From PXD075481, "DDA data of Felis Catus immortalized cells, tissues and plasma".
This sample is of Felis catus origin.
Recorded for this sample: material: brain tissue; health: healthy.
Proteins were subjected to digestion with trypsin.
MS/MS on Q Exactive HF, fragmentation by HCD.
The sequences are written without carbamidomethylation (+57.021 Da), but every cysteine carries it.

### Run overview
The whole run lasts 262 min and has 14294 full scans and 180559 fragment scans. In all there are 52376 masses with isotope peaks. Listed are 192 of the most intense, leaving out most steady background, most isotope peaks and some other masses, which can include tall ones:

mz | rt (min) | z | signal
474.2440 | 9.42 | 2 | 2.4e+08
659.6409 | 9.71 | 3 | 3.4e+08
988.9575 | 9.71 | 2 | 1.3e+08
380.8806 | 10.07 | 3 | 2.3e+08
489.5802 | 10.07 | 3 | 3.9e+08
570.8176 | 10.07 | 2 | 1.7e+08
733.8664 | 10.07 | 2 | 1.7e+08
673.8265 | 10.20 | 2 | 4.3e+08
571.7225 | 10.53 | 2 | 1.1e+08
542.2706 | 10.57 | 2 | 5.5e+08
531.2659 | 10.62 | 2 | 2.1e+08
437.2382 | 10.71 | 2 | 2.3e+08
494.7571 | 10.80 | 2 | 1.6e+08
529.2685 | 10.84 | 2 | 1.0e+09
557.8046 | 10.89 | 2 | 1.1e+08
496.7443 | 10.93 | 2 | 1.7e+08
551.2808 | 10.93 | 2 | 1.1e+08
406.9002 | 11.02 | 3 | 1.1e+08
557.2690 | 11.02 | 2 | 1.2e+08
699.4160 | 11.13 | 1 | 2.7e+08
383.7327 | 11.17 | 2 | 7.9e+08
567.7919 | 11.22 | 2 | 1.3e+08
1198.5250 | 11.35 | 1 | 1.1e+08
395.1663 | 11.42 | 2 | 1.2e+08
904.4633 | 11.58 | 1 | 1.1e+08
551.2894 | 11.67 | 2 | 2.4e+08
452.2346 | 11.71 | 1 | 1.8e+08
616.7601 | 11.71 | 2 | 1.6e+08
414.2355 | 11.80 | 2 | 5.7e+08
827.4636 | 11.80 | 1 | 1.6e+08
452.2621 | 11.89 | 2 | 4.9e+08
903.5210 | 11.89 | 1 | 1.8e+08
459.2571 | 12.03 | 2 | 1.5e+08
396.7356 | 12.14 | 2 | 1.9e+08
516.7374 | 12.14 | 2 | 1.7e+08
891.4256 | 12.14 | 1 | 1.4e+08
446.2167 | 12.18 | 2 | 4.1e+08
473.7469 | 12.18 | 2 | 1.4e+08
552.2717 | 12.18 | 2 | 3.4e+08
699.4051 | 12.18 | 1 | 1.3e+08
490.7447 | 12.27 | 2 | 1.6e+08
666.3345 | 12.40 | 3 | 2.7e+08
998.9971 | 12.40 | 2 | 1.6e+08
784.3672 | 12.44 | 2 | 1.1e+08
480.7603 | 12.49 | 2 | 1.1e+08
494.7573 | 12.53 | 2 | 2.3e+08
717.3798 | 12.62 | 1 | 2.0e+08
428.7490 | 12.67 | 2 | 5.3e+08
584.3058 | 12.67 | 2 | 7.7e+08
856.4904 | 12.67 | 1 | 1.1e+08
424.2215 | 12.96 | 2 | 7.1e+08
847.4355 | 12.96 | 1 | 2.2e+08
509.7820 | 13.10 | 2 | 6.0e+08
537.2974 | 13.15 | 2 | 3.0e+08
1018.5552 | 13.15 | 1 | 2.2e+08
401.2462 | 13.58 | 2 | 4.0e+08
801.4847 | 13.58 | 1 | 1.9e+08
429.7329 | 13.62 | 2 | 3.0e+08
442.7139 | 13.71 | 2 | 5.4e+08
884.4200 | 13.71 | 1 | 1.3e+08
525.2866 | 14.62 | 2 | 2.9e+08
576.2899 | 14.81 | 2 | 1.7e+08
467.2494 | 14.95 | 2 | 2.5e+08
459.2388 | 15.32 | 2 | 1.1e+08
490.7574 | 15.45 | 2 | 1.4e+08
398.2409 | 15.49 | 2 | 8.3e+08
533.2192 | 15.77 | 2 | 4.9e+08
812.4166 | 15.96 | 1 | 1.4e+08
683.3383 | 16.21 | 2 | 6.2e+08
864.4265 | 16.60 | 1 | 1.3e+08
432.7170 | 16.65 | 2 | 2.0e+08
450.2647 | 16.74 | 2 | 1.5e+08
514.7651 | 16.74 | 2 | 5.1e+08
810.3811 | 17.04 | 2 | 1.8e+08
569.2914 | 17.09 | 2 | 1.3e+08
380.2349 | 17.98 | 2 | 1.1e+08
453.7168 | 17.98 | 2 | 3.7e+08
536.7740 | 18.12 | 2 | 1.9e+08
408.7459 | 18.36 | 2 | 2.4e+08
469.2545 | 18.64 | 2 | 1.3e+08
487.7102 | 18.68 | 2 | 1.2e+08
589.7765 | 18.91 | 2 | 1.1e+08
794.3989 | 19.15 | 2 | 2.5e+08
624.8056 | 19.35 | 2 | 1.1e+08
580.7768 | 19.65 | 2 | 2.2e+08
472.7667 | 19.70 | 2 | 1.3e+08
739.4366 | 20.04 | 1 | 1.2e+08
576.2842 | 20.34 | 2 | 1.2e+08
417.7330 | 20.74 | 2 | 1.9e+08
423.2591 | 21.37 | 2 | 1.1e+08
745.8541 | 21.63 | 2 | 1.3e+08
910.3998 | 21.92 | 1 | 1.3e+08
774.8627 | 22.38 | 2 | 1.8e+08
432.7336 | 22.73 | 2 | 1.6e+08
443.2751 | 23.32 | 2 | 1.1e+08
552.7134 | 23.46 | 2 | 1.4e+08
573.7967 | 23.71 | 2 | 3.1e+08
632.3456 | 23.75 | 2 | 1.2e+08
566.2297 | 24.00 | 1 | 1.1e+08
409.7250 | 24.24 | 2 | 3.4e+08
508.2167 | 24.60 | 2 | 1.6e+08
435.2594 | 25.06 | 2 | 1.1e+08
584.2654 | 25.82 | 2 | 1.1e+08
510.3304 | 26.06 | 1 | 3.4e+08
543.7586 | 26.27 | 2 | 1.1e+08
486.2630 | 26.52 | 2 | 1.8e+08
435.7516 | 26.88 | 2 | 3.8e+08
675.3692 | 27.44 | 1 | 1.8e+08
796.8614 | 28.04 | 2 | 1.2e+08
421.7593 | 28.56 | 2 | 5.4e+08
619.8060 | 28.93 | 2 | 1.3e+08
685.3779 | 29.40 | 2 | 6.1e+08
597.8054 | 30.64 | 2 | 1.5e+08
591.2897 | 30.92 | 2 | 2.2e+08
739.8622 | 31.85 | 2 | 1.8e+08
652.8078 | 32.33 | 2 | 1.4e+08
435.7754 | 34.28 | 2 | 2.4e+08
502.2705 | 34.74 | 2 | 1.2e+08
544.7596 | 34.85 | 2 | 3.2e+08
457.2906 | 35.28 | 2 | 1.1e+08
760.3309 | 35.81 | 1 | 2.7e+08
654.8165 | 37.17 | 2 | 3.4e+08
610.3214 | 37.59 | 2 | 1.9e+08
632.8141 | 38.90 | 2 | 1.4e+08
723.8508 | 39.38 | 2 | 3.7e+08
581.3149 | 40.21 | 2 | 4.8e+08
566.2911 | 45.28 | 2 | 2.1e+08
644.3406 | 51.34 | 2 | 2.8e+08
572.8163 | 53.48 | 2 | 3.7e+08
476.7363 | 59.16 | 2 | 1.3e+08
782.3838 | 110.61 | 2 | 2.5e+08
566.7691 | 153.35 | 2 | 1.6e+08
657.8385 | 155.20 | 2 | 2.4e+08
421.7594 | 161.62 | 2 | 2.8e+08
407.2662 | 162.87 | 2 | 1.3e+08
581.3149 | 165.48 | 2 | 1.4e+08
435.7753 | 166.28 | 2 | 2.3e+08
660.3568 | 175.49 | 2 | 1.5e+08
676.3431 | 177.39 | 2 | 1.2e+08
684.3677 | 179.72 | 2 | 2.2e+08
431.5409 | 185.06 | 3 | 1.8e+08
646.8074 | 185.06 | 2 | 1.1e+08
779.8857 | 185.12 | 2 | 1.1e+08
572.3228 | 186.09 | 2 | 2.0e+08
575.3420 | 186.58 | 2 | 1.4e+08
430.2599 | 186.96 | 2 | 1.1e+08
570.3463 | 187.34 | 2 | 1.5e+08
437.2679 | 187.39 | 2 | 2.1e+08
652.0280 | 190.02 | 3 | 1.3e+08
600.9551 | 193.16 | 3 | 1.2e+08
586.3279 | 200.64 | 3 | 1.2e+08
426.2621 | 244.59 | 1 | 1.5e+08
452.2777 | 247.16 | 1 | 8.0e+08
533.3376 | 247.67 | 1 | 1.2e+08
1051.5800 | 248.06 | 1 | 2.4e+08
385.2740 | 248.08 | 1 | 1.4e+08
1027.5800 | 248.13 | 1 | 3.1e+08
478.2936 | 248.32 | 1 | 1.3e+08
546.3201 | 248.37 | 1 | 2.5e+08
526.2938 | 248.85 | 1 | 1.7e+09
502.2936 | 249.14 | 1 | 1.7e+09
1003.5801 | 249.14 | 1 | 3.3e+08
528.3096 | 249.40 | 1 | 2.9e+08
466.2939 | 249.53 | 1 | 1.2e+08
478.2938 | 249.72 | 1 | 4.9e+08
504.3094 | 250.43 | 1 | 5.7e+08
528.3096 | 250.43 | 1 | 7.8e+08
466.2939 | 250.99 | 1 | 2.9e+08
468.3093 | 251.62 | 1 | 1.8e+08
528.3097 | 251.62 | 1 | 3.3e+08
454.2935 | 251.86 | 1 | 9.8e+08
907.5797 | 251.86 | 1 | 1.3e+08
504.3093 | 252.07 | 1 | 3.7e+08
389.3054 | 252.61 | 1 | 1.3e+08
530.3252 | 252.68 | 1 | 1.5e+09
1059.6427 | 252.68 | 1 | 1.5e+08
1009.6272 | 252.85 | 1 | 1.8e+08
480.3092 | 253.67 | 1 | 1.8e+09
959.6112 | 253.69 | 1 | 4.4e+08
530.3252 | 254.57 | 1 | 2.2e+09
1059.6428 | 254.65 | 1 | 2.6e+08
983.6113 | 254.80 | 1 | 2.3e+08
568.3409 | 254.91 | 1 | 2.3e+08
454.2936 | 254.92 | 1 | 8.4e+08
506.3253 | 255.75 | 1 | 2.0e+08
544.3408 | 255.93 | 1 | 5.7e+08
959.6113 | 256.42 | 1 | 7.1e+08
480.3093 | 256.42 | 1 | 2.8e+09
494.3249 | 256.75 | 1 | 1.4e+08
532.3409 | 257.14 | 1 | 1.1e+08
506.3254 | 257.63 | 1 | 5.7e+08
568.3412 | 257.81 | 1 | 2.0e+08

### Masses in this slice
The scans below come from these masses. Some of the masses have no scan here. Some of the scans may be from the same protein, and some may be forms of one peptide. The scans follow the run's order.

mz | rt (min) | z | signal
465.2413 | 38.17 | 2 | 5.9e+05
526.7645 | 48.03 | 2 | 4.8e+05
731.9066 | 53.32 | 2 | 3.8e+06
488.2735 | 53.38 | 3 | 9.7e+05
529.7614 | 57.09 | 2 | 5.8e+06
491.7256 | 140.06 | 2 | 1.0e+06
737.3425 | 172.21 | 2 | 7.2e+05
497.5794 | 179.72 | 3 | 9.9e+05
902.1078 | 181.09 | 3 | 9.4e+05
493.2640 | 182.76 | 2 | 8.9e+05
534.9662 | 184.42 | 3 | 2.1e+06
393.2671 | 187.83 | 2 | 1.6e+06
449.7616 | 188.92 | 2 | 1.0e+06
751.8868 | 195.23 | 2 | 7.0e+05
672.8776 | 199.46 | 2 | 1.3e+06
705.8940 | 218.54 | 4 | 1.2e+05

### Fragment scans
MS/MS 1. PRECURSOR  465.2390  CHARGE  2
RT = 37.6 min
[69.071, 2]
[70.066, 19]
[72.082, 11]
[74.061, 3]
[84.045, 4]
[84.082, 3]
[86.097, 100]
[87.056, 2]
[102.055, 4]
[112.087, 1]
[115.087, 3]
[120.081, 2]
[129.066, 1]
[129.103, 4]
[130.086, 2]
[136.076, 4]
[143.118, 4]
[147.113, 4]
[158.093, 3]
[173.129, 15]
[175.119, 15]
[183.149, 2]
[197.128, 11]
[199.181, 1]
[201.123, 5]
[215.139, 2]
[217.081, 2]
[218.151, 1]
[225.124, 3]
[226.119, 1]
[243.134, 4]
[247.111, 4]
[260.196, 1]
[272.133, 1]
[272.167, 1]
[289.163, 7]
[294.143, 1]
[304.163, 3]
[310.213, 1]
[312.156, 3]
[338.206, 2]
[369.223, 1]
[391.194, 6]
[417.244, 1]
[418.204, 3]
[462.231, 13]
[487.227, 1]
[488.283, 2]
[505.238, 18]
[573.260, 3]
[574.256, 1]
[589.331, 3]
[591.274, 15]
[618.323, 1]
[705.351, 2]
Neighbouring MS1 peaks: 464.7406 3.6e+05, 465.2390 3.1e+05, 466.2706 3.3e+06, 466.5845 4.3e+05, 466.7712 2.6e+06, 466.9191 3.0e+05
Putative IDs:
- [-17.0265]-QISLSENR | confident
Protein: Peptide-N(4)-(N-acetyl-beta-glucosaminyl)asparagine amidase (NGLY1, A0ABI7X0X0)
Peak assignments:
175.12  y1
289.16  y2
418.20  y3
505.24  y4
618.32  y5
705.35  y6
225.12  b2
312.16  b3
158.09  y1-NH3
272.13  y2-NH3
487.23  y4-H2O
294.14  b3-H2O
84.05  a1
197.13  a2
173.13  int. IS-CO
201.12  int. IS
217.08  int. SE
86.10  imm(L/I)
87.06  imm(N)
102.06  imm(E)
112.09  imm(R-NH3)

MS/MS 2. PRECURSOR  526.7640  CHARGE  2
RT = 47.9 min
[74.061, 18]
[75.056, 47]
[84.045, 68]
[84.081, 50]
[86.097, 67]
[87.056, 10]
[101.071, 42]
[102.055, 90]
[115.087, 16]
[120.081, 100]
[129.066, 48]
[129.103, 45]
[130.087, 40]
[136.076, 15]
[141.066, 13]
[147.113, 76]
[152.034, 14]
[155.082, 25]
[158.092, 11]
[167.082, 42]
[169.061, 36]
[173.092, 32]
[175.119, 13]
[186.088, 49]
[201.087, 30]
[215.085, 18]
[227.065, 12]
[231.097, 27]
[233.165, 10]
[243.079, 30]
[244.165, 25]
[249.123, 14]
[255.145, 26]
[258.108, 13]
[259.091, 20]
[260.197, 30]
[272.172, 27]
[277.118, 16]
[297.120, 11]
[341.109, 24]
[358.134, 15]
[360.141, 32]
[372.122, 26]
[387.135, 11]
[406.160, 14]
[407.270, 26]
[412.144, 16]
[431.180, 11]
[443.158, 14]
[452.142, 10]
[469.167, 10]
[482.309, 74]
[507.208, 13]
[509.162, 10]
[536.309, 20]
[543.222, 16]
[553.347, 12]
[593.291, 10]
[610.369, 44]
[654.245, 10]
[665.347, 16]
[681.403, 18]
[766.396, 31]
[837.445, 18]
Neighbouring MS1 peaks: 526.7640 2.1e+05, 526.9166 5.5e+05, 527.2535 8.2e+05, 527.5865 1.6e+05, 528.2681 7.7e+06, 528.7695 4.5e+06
Putative IDs:
- [-17.0265]-QMEAGAPLPR | confident
Protein: protein-histidine N-methyltransferase (SETD3, A0ABI7XIA0)
Peak assignments:
175.12  y1
272.17  y2
482.31  y4
553.35  y5
610.37  y6
681.40  y7
243.08  b2
372.12  b3
443.16  b4
158.09  y1-NH3
255.15  y2-NH3
84.05  a1
215.09  a2
258.11  int. EAG
86.10  imm(L/I)
101.07  imm(Q)
102.06  imm(E)

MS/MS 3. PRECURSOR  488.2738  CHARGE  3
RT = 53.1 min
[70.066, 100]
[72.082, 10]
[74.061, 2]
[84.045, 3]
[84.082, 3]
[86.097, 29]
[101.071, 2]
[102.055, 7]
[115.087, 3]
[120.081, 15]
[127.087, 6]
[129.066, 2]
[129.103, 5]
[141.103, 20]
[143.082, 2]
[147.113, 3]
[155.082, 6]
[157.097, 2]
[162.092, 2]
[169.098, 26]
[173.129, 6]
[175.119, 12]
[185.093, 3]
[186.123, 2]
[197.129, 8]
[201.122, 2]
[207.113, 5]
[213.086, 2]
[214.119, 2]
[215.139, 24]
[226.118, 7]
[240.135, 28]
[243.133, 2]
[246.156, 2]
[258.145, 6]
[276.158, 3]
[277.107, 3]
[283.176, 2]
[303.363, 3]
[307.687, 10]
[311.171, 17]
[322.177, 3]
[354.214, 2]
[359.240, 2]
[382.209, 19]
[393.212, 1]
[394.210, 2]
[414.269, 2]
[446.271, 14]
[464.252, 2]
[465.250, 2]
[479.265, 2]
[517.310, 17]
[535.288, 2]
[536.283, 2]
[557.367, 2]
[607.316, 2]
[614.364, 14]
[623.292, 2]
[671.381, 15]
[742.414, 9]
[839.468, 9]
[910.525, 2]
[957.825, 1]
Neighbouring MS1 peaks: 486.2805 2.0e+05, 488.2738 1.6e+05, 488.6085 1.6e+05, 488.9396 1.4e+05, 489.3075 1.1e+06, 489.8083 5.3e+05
Putative IDs:
- ELPAAAAPAGPASLAR | confident
Protein: 6-phosphogluconolactonase (PGLS, A0ABI8AAY0)
Peak assignments:
175.12  y1
246.16  y2
359.24  y3
446.27  y4
517.31  y5
614.36  y6
307.69  y6^2
671.38  y7
742.41  y8
839.47  y9
910.53  y10
243.13  b2
322.18  b3-H2O
393.21  b4-H2O
464.25  b5-H2O
535.29  b6-H2O
102.06  a1
215.14  a2
101.07  int. AG-CO
115.09  int. AA-CO
127.09  int. GP-CO
129.07  int. AG
141.10  int. PA-CO
143.08  int. AA
155.08  int. GP
169.10  int. PA
173.13  int. SL-CO
201.12  int. SL
214.12  int. AAA
226.12  int. PAG
240.14  int. PAA
311.17  int. PAAA
382.21  int. PAAAA
394.21  int. PAGPA
70.07  imm(P)
84.05  imm(E-H2O)
86.10  imm(L/I)

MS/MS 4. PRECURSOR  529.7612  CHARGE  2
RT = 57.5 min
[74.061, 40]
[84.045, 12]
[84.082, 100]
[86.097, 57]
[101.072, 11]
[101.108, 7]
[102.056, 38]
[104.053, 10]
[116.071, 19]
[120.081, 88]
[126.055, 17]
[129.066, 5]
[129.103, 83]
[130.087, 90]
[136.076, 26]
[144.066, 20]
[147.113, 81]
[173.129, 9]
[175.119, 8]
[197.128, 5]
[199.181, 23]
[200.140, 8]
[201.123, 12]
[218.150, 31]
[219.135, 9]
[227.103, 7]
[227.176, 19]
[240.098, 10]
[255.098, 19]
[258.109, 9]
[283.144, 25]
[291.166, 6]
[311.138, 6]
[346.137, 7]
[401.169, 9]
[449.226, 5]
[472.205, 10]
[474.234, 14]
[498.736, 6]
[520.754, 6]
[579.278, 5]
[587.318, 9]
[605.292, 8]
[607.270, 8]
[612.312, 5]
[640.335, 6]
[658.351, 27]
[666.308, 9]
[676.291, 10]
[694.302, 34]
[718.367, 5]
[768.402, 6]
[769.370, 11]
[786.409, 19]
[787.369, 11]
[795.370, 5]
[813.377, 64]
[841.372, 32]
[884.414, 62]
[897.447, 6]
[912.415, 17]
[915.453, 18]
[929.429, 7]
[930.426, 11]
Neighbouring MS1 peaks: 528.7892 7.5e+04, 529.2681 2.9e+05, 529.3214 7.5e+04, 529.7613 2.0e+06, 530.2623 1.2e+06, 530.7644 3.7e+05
Putative IDs:
- QALEHDFAK | fairly confident
Protein: Tetratricopeptide repeat domain 21A (TTC21A, A0ABI7WUU3)
Peak assignments:
147.11  y1
218.15  y2
579.28  b5
694.30  b6
841.37  b7
912.42  b8
129.10  y1-H2O
130.09  y1-NH3
201.12  y2-NH3
676.29  b6-H2O
101.07  a1
813.38  a7
884.41  a8
520.75  precursor-H2O^2
86.10  imm(L/I)
120.08  imm(F)

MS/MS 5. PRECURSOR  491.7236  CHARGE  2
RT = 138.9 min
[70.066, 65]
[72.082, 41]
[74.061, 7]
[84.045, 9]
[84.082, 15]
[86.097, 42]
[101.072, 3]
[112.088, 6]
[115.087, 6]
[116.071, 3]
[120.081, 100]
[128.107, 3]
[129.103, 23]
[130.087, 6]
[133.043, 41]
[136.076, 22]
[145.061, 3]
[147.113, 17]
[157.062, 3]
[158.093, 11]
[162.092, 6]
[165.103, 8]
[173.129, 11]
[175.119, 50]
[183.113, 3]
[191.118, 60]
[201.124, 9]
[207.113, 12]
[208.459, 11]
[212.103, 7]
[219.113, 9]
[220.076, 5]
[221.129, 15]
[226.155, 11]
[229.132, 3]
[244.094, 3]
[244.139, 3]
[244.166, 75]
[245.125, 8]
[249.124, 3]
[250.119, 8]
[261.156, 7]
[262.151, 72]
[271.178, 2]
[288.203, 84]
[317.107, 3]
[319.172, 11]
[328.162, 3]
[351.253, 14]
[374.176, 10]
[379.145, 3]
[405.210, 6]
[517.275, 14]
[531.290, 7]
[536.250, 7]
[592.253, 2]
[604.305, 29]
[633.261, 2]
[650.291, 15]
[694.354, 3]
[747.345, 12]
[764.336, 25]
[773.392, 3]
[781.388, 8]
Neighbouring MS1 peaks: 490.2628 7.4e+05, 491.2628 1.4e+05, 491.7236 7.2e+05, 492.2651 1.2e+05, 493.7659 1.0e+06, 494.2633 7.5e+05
Putative IDs:
- AFCSGGDIR | confident
Protein: 3-hydroxyisobutyryl-CoA hydrolase (HIBCH, A0ABI7ZCK7)
Peak assignments:
175.12  y1
288.20  y2
517.28  y5
604.31  y6
764.34  y7
219.11  b2
379.15  b3
158.09  y1-NH3
271.18  y2-NH3
191.12  a2
317.11  int. SGGD
86.10  imm(L/I)
112.09  imm(R-NH3)
120.08  imm(F)
133.04  imm(C(cam))
Another precursor seems to contribute: FSPNMTER (2+, m/z 491.23): y3 405.21, y4 536.25, y5 650.29, y6 747.35

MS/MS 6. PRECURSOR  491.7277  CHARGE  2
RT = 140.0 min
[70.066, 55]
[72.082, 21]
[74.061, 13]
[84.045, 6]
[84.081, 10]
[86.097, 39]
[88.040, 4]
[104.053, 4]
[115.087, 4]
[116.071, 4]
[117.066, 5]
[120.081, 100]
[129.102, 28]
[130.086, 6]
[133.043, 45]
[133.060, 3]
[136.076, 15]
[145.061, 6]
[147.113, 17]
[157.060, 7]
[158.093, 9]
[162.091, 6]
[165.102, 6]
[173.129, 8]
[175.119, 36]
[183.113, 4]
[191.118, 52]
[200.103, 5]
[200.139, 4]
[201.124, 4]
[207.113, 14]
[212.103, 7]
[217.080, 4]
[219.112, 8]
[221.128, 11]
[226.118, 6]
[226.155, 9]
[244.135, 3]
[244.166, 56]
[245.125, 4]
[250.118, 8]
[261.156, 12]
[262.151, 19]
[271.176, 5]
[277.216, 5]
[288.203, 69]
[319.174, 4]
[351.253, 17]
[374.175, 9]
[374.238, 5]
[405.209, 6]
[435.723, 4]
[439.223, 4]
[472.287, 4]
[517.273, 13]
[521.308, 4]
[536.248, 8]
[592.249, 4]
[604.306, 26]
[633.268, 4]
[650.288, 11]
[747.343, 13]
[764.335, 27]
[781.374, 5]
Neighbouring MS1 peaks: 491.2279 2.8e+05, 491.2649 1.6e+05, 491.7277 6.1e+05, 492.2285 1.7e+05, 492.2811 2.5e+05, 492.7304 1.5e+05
The same precursor as scan 5. Shared peaks include scan 5's b2, y1, y2, y5, y6 and y7.
Putative IDs:
- AFCSGGDIR | confident
Protein: 3-hydroxyisobutyryl-CoA hydrolase (HIBCH, A0ABI7ZCK7)
Peak assignments:
175.12  y1
288.20  y2
517.27  y5
604.31  y6
764.34  y7
219.11  b2
158.09  y1-NH3
271.18  y2-NH3
191.12  a2
117.07  int. SG-CO
145.06  int. SG
86.10  imm(L/I)
88.04  imm(D)
120.08  imm(F)
133.04  imm(C(cam))

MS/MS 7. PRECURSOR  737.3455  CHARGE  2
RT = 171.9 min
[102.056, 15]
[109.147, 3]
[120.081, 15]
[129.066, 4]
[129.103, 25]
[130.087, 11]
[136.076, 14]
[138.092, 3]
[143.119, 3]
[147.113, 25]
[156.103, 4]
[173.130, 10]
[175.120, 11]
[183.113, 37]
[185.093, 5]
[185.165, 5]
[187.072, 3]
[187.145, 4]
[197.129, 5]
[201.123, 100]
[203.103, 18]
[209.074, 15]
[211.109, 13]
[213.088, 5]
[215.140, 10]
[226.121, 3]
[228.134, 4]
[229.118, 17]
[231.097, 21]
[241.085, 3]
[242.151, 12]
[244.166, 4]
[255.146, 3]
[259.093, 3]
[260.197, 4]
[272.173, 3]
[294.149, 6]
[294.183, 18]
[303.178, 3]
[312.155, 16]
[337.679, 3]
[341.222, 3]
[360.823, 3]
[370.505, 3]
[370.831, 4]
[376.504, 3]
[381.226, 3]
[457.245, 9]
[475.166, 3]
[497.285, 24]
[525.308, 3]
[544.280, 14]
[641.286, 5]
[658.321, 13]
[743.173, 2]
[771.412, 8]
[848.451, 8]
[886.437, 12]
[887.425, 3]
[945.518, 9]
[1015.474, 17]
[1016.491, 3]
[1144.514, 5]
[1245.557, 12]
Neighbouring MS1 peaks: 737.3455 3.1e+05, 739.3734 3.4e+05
Putative IDs:
- EVTEEDLNSYFK | confident
Protein: 3-hydroxyisobutyryl-CoA hydrolase (HIBCH, A0ABI7ZCK7)
Peak assignments:
147.11  y1
294.18  y2
457.25  y3
544.28  y4
658.32  y5
771.41  y6
886.44  y7
1015.47  y8
1144.51  y9
1245.56  y10
229.12  b2
129.10  y1-H2O
130.09  y1-NH3
641.29  y5-NH3
211.11  b2-H2O
312.16  b3-H2O
102.06  a1
201.12  a2
203.10  int. TE-CO
213.09  int. TE-H2O
228.13  int. LN
231.10  int. TE
259.09  int. EE
475.17  int. TEED
120.08  imm(F)
136.08  imm(Y)

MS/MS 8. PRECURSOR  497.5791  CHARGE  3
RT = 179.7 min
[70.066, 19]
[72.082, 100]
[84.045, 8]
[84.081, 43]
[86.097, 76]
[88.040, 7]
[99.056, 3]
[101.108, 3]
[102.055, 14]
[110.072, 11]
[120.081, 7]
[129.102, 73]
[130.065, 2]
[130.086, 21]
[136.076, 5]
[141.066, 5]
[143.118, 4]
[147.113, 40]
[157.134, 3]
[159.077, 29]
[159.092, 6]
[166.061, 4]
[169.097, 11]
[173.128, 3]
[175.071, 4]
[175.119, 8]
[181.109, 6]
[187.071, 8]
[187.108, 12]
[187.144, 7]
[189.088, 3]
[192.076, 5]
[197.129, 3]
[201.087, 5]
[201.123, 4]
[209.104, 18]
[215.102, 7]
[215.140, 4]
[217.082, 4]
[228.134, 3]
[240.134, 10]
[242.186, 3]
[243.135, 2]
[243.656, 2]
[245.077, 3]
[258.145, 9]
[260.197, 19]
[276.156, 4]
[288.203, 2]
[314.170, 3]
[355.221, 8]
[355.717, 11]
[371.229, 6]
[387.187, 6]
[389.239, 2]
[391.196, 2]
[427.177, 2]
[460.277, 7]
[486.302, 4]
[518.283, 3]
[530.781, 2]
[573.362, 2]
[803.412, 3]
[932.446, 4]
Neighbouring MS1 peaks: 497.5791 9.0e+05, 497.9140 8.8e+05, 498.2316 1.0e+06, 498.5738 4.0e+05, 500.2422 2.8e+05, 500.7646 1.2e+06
Putative IDs:
- VDSEKEDDIAELK | confident
Protein: Rap1 GTPase-GDP dissociation stimulator 1 (RAP1GDS1, A0ABI7Y9G1)
Peak assignments:
147.11  y1
260.20  y2
389.24  y3
460.28  y4
573.36  y5
803.41  y7
530.78  y9^2
215.10  b2
129.10  y1-H2O
130.09  y1-NH3
242.19  y2-H2O
371.23  y3-H2O
187.11  a2
189.09  int. SE-CO
201.09  int. AE
215.14  int. EL-CO
217.08  int. SE
240.13  int. EK-H2O
243.14  int. EL
245.08  int. ED
258.15  int. EK
314.17  int. IAE
387.19  int. EKE
72.08  imm(V)
84.05  imm(E-H2O)
84.08  imm(K-NH3)
86.10  imm(L/I)
88.04  imm(D)
101.11  imm(K)
102.06  imm(E)

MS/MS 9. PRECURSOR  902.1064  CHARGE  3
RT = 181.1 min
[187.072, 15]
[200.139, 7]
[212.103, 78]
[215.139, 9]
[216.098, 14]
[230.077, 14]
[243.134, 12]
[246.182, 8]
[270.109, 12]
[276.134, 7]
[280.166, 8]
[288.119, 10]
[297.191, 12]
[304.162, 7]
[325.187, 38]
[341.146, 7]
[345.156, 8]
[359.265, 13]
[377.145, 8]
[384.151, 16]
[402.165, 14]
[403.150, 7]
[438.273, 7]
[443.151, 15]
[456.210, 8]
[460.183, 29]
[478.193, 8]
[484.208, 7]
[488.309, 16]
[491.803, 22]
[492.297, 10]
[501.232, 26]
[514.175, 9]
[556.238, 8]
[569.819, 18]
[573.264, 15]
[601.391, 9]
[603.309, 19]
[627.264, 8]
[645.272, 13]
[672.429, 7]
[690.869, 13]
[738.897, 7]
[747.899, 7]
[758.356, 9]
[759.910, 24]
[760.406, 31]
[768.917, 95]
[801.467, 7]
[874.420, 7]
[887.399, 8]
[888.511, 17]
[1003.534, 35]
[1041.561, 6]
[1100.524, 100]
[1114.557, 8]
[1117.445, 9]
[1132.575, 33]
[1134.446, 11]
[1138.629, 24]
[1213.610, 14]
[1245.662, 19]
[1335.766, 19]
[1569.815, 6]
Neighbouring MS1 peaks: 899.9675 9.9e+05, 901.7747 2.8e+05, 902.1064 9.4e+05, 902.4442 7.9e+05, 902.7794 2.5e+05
Putative IDs: none found

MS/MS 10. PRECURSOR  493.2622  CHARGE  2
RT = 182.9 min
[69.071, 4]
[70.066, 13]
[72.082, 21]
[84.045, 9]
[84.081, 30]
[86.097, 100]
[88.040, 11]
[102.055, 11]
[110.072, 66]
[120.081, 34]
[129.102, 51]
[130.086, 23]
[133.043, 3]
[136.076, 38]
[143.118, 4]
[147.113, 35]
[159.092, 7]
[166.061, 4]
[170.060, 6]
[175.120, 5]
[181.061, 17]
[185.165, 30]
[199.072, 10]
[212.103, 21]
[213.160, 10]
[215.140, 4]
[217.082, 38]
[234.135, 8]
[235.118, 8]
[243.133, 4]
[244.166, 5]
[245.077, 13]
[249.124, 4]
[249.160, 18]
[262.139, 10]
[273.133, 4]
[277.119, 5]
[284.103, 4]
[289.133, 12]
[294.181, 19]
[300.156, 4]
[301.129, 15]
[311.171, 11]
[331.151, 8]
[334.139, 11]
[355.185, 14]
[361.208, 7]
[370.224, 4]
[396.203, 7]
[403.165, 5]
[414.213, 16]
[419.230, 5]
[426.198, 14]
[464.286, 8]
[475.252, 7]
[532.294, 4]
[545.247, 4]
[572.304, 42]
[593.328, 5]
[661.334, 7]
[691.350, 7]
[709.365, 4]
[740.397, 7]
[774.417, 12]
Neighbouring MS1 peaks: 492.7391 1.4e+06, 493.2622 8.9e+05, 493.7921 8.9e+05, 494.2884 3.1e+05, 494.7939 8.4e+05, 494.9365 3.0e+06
Putative IDs:
- IYHPNVDK | confident
Protein: Ubiquitin conjugating enzyme E2 N (UBE2N, A0ABI7ZMK5)
Peak assignments:
147.11  y1
262.14  y2
361.21  y3
475.25  y4
572.30  y5
709.37  y6
355.19  y6^2
414.21  b3
129.10  y1-H2O
130.09  y1-NH3
691.35  y6-H2O
396.20  b3-H2O
249.16  a2
212.10  int. PN
235.12  int. HP
273.13  int. YH-CO
301.13  int. YH
311.17  int. PNV
426.20  int. PNVD
70.07  imm(P)
72.08  imm(V)
84.08  imm(K-NH3)
86.10  imm(L/I)
88.04  imm(D)
110.07  imm(H)
136.08  imm(Y)

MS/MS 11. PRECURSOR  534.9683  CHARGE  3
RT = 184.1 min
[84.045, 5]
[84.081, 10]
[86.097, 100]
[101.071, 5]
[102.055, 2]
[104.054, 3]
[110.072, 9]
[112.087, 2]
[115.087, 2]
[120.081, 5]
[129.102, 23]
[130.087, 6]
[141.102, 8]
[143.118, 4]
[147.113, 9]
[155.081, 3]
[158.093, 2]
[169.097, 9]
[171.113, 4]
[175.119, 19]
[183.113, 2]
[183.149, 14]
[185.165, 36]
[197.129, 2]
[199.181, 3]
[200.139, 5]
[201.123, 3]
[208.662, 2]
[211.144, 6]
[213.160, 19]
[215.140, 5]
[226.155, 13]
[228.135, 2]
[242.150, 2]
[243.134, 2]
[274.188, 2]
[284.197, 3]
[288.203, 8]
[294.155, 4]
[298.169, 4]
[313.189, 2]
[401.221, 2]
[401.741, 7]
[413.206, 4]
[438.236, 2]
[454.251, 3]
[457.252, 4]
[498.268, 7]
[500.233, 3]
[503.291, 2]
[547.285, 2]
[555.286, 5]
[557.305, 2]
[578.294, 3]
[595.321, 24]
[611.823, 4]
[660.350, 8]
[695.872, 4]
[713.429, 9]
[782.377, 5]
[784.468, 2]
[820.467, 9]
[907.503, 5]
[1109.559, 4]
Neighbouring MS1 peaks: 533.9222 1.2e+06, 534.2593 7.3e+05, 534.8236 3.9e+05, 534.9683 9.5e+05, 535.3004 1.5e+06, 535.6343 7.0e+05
Putative IDs:
- IVAPLSDSPKPPPER | confident
Protein: 6-phosphogluconolactonase (PGLS, A0ABI8AAY0)
Peak assignments:
175.12  y1
498.27  y4
595.32  y5
820.47  y7
907.50  y8
454.25  y8^2
1109.56  y10
555.29  y10^2
611.82  y11^2
660.35  y12^2
695.87  y13^2
213.16  b2
284.20  b3
158.09  y1-NH3
578.29  y5-NH3
185.17  a2
141.10  int. AP-CO
143.12  int. VA-CO
169.10  int. AP
171.11  int. VA
183.11  int. LS-H2O
183.15  int. PL-CO
201.12  int. LS
211.14  int. PL
226.16  int. PK
313.19  int. SPK
413.21  int. PLSD
500.23  int. PLSDS
84.05  imm(E-H2O)
84.08  imm(K-NH3)
86.10  imm(L/I)
102.06  imm(E)
112.09  imm(R-NH3)

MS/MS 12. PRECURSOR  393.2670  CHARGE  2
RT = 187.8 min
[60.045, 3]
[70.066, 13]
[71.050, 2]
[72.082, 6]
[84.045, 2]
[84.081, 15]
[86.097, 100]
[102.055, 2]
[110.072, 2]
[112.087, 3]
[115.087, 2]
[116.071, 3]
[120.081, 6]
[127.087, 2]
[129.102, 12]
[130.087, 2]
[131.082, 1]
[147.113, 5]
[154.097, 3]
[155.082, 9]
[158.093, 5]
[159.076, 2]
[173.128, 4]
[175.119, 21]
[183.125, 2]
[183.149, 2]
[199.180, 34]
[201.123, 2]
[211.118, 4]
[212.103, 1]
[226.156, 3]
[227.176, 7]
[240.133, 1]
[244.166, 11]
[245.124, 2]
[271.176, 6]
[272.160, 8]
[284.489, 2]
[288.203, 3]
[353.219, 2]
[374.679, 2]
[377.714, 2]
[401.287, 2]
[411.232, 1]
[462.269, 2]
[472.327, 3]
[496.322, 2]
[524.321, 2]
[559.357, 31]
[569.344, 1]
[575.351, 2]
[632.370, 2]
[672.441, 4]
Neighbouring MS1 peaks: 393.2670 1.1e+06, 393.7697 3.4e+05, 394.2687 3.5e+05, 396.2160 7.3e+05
Putative IDs:
- LLSALIR | fairly confident
Protein: Rap1 GTPase-GDP dissociation stimulator 1 (RAP1GDS1, A0ABI7Y9G1)
Peak assignments:
175.12  y1
288.20  y2
401.29  y3
472.33  y4
559.36  y5
672.44  y6
227.18  b2
158.09  y1-NH3
271.18  y2-NH3
199.18  a2
131.08  int. SA-CO
159.08  int. SA
173.13  int. LS-CO
201.12  int. LS
272.16  int. LSA
60.05  imm(S)
86.10  imm(L/I)
112.09  imm(R-NH3)

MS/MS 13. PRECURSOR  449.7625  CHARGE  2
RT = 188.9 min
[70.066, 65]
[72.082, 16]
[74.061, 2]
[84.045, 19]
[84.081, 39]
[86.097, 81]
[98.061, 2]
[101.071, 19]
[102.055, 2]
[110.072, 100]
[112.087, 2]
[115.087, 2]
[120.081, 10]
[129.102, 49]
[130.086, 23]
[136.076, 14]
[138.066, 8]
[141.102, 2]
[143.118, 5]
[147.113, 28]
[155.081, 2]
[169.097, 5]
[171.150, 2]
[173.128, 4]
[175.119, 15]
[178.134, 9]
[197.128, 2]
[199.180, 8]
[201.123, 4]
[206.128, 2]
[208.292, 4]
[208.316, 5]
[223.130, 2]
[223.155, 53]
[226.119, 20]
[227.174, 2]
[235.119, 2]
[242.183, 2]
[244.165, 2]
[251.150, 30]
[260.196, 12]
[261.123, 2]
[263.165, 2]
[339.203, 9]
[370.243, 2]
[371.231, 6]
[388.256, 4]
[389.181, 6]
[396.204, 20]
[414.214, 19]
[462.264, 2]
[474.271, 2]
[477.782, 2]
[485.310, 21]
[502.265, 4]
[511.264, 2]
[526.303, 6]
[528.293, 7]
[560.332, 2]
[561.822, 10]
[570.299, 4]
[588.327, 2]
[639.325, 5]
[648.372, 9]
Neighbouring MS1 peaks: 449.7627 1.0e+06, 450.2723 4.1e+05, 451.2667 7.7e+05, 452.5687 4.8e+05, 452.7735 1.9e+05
Putative IDs:
- HIYPQLK | confident
Protein: 3-hydroxyisobutyryl-CoA hydrolase (HIBCH, A0ABI7ZCK7)
Peak assignments:
147.11  y1
260.20  y2
388.26  y3
485.31  y4
648.37  y5
251.15  b2
414.21  b3
511.26  b4
639.33  b5
129.10  y1-H2O
130.09  y1-NH3
370.24  y3-H2O
371.23  y3-NH3
396.20  b3-H2O
223.16  a2
226.12  int. PQ
261.12  int. YP
339.20  int. PQL
389.18  int. YPQ
502.27  int. IYPQ
70.07  imm(P)
84.05  imm(Q-NH3)
84.08  imm(K-NH3)
86.10  imm(L/I)
101.07  imm(Q)
110.07  imm(H)
136.08  imm(Y)

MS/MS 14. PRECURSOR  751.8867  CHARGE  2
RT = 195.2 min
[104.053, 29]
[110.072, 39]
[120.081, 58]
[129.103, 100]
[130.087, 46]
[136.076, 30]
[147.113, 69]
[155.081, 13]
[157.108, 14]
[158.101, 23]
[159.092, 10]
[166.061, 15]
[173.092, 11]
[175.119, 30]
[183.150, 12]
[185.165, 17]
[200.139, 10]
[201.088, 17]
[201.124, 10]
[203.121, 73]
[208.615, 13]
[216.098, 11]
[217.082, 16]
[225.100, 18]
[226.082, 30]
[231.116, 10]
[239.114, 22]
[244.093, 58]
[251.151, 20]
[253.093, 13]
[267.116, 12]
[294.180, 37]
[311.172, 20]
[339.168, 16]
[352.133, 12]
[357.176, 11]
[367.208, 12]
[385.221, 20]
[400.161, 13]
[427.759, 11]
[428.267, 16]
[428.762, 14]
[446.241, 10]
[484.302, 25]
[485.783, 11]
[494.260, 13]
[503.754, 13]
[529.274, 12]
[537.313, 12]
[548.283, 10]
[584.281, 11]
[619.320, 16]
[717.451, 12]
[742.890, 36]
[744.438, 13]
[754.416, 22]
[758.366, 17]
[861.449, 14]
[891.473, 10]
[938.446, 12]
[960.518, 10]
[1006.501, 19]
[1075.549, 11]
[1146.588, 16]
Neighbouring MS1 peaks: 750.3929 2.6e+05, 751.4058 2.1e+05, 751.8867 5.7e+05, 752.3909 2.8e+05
Putative IDs:
- ENIADVLEAYHTK | confident
Protein: 3-hydroxyisobutyryl-CoA hydrolase (HIBCH, A0ABI7ZCK7)
Peak assignments:
147.11  y1
385.22  y3
548.28  y4
619.32  y5
861.45  y7
960.52  y8
1075.55  y9
1146.59  y10
244.09  b2
357.18  b3
129.10  y1-H2O
130.09  y1-NH3
367.21  y3-H2O
529.27  y9-H2O^2
226.08  b2-H2O
339.17  b3-H2O
938.45  b9-NH3
216.10  a2
110.07  imm(H)
136.08  imm(Y)

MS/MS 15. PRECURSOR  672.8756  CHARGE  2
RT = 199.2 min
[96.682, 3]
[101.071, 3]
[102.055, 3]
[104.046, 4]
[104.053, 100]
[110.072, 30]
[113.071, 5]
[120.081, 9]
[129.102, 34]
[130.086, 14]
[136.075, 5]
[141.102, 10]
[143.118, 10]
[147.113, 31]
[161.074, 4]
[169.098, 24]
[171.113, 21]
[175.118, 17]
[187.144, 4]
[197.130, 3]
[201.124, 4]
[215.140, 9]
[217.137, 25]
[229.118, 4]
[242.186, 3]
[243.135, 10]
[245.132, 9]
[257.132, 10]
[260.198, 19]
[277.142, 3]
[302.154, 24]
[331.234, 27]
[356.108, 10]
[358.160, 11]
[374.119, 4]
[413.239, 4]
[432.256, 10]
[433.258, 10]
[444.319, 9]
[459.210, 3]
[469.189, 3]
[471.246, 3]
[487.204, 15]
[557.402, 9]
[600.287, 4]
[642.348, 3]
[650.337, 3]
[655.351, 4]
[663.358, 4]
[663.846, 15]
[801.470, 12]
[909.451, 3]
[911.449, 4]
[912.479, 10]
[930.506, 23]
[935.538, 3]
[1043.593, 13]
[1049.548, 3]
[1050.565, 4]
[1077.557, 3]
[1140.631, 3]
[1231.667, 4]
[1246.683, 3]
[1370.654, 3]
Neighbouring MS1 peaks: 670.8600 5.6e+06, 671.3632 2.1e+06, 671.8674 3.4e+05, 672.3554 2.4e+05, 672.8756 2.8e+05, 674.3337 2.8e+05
Putative IDs:
- LGMLEEDLIALK | confident
Protein: 3-hydroxyisobutyryl-CoA hydrolase (HIBCH, A0ABI7ZCK7)
Peak assignments:
147.11  y1
260.20  y2
331.23  y3
444.32  y4
557.40  y5
801.47  y7
930.51  y8
1043.59  y9
1231.67  y11
171.11  b2
302.15  b3
129.10  y1-H2O
130.09  y1-NH3
242.19  y2-H2O
143.12  a2
201.12  int. DL-CO
215.14  int. LE-CO
217.14  int. ML-CO
229.12  int. DL
243.14  int. LE
245.13  int. ML
356.11  int. EED-H2O
358.16  int. EDL
374.12  int. EED
413.24  int. DLIA
471.25  int. EDLI
487.20  int. LEED
102.06  imm(E)
104.05  imm(M)

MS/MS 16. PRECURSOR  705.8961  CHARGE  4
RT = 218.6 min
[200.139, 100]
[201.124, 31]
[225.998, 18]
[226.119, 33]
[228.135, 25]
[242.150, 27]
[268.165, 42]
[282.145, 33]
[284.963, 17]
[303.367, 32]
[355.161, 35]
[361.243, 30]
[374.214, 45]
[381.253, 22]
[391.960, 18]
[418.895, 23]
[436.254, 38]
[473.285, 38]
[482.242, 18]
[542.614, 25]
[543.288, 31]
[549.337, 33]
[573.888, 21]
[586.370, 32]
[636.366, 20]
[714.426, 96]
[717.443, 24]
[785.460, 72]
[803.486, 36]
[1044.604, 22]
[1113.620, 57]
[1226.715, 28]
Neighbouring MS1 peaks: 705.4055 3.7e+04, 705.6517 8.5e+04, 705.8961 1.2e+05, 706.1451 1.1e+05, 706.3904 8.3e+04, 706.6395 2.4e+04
Putative IDs:
- [+42.0106]-AAPAPGLISVFSSPQELGASLAQLVAQR | fairly confident
Protein: 6-phosphogluconolactonase (PGLS, A0ABI8AAY0)
Peak assignments:
374.21  y3
473.29  y4
586.37  y5
714.43  y6
785.46  y7
1113.62  y11
1226.72  y12
282.15  b3
226.12  int. APG
242.15  int. LGA
268.17  int. PGL
355.16  int. PQE
436.25  int. PAPGL
549.34  int. PAPGLI

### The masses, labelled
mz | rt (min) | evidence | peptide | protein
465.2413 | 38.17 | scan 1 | [-17.0265]-QISLSENR | NGLY1
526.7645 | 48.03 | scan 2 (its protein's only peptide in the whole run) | [-17.0265]-QMEAGAPLPR | SETD3 (rests on one peptide)
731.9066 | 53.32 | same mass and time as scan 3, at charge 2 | ELPAAAAPAGPASLAR | PGLS
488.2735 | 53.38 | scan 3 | ELPAAAAPAGPASLAR | PGLS
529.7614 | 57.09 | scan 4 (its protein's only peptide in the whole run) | QALEHDFAK | TTC21A (rests on one peptide)
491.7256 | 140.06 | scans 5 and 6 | AFCSGGDIR | HIBCH
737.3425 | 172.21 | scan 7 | EVTEEDLNSYFK | HIBCH
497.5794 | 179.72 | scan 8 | VDSEKEDDIAELK | RAP1GDS1
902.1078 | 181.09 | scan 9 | unknown | -
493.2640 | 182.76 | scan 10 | IYHPNVDK | UBE2N
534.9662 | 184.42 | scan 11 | IVAPLSDSPKPPPER | PGLS
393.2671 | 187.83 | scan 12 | LLSALIR | RAP1GDS1
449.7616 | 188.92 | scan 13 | HIYPQLK | HIBCH
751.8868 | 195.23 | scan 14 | ENIADVLEAYHTK | HIBCH
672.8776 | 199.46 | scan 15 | LGMLEEDLIALK | HIBCH
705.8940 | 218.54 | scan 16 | [+42.0106]-AAPAPGLISVFSSPQELGASLAQLVAQR | PGLS

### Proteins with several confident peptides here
- Scans 3, 11 and 16: 3 peptides of 6-phosphogluconolactonase (PGLS, A0ABI8AAY0). These scans cover residues 2-29, 57-72 and 171-185 of its 258 residues.
- Scans 5, 6, 7, 13, 14 and 15: 5 peptides of 3-hydroxyisobutyryl-CoA hydrolase (HIBCH, A0ABI7ZCK7). These scans cover residues 67-73, 93-101, 222-233, 238-250 and 398-409 of its 418 residues.
- Scans 8 and 12: 2 peptides of Rap1 GTPase-GDP dissociation stimulator 1 (RAP1GDS1, A0ABI7Y9G1). These scans cover residues 278-290 and 469-475 of its 607 residues.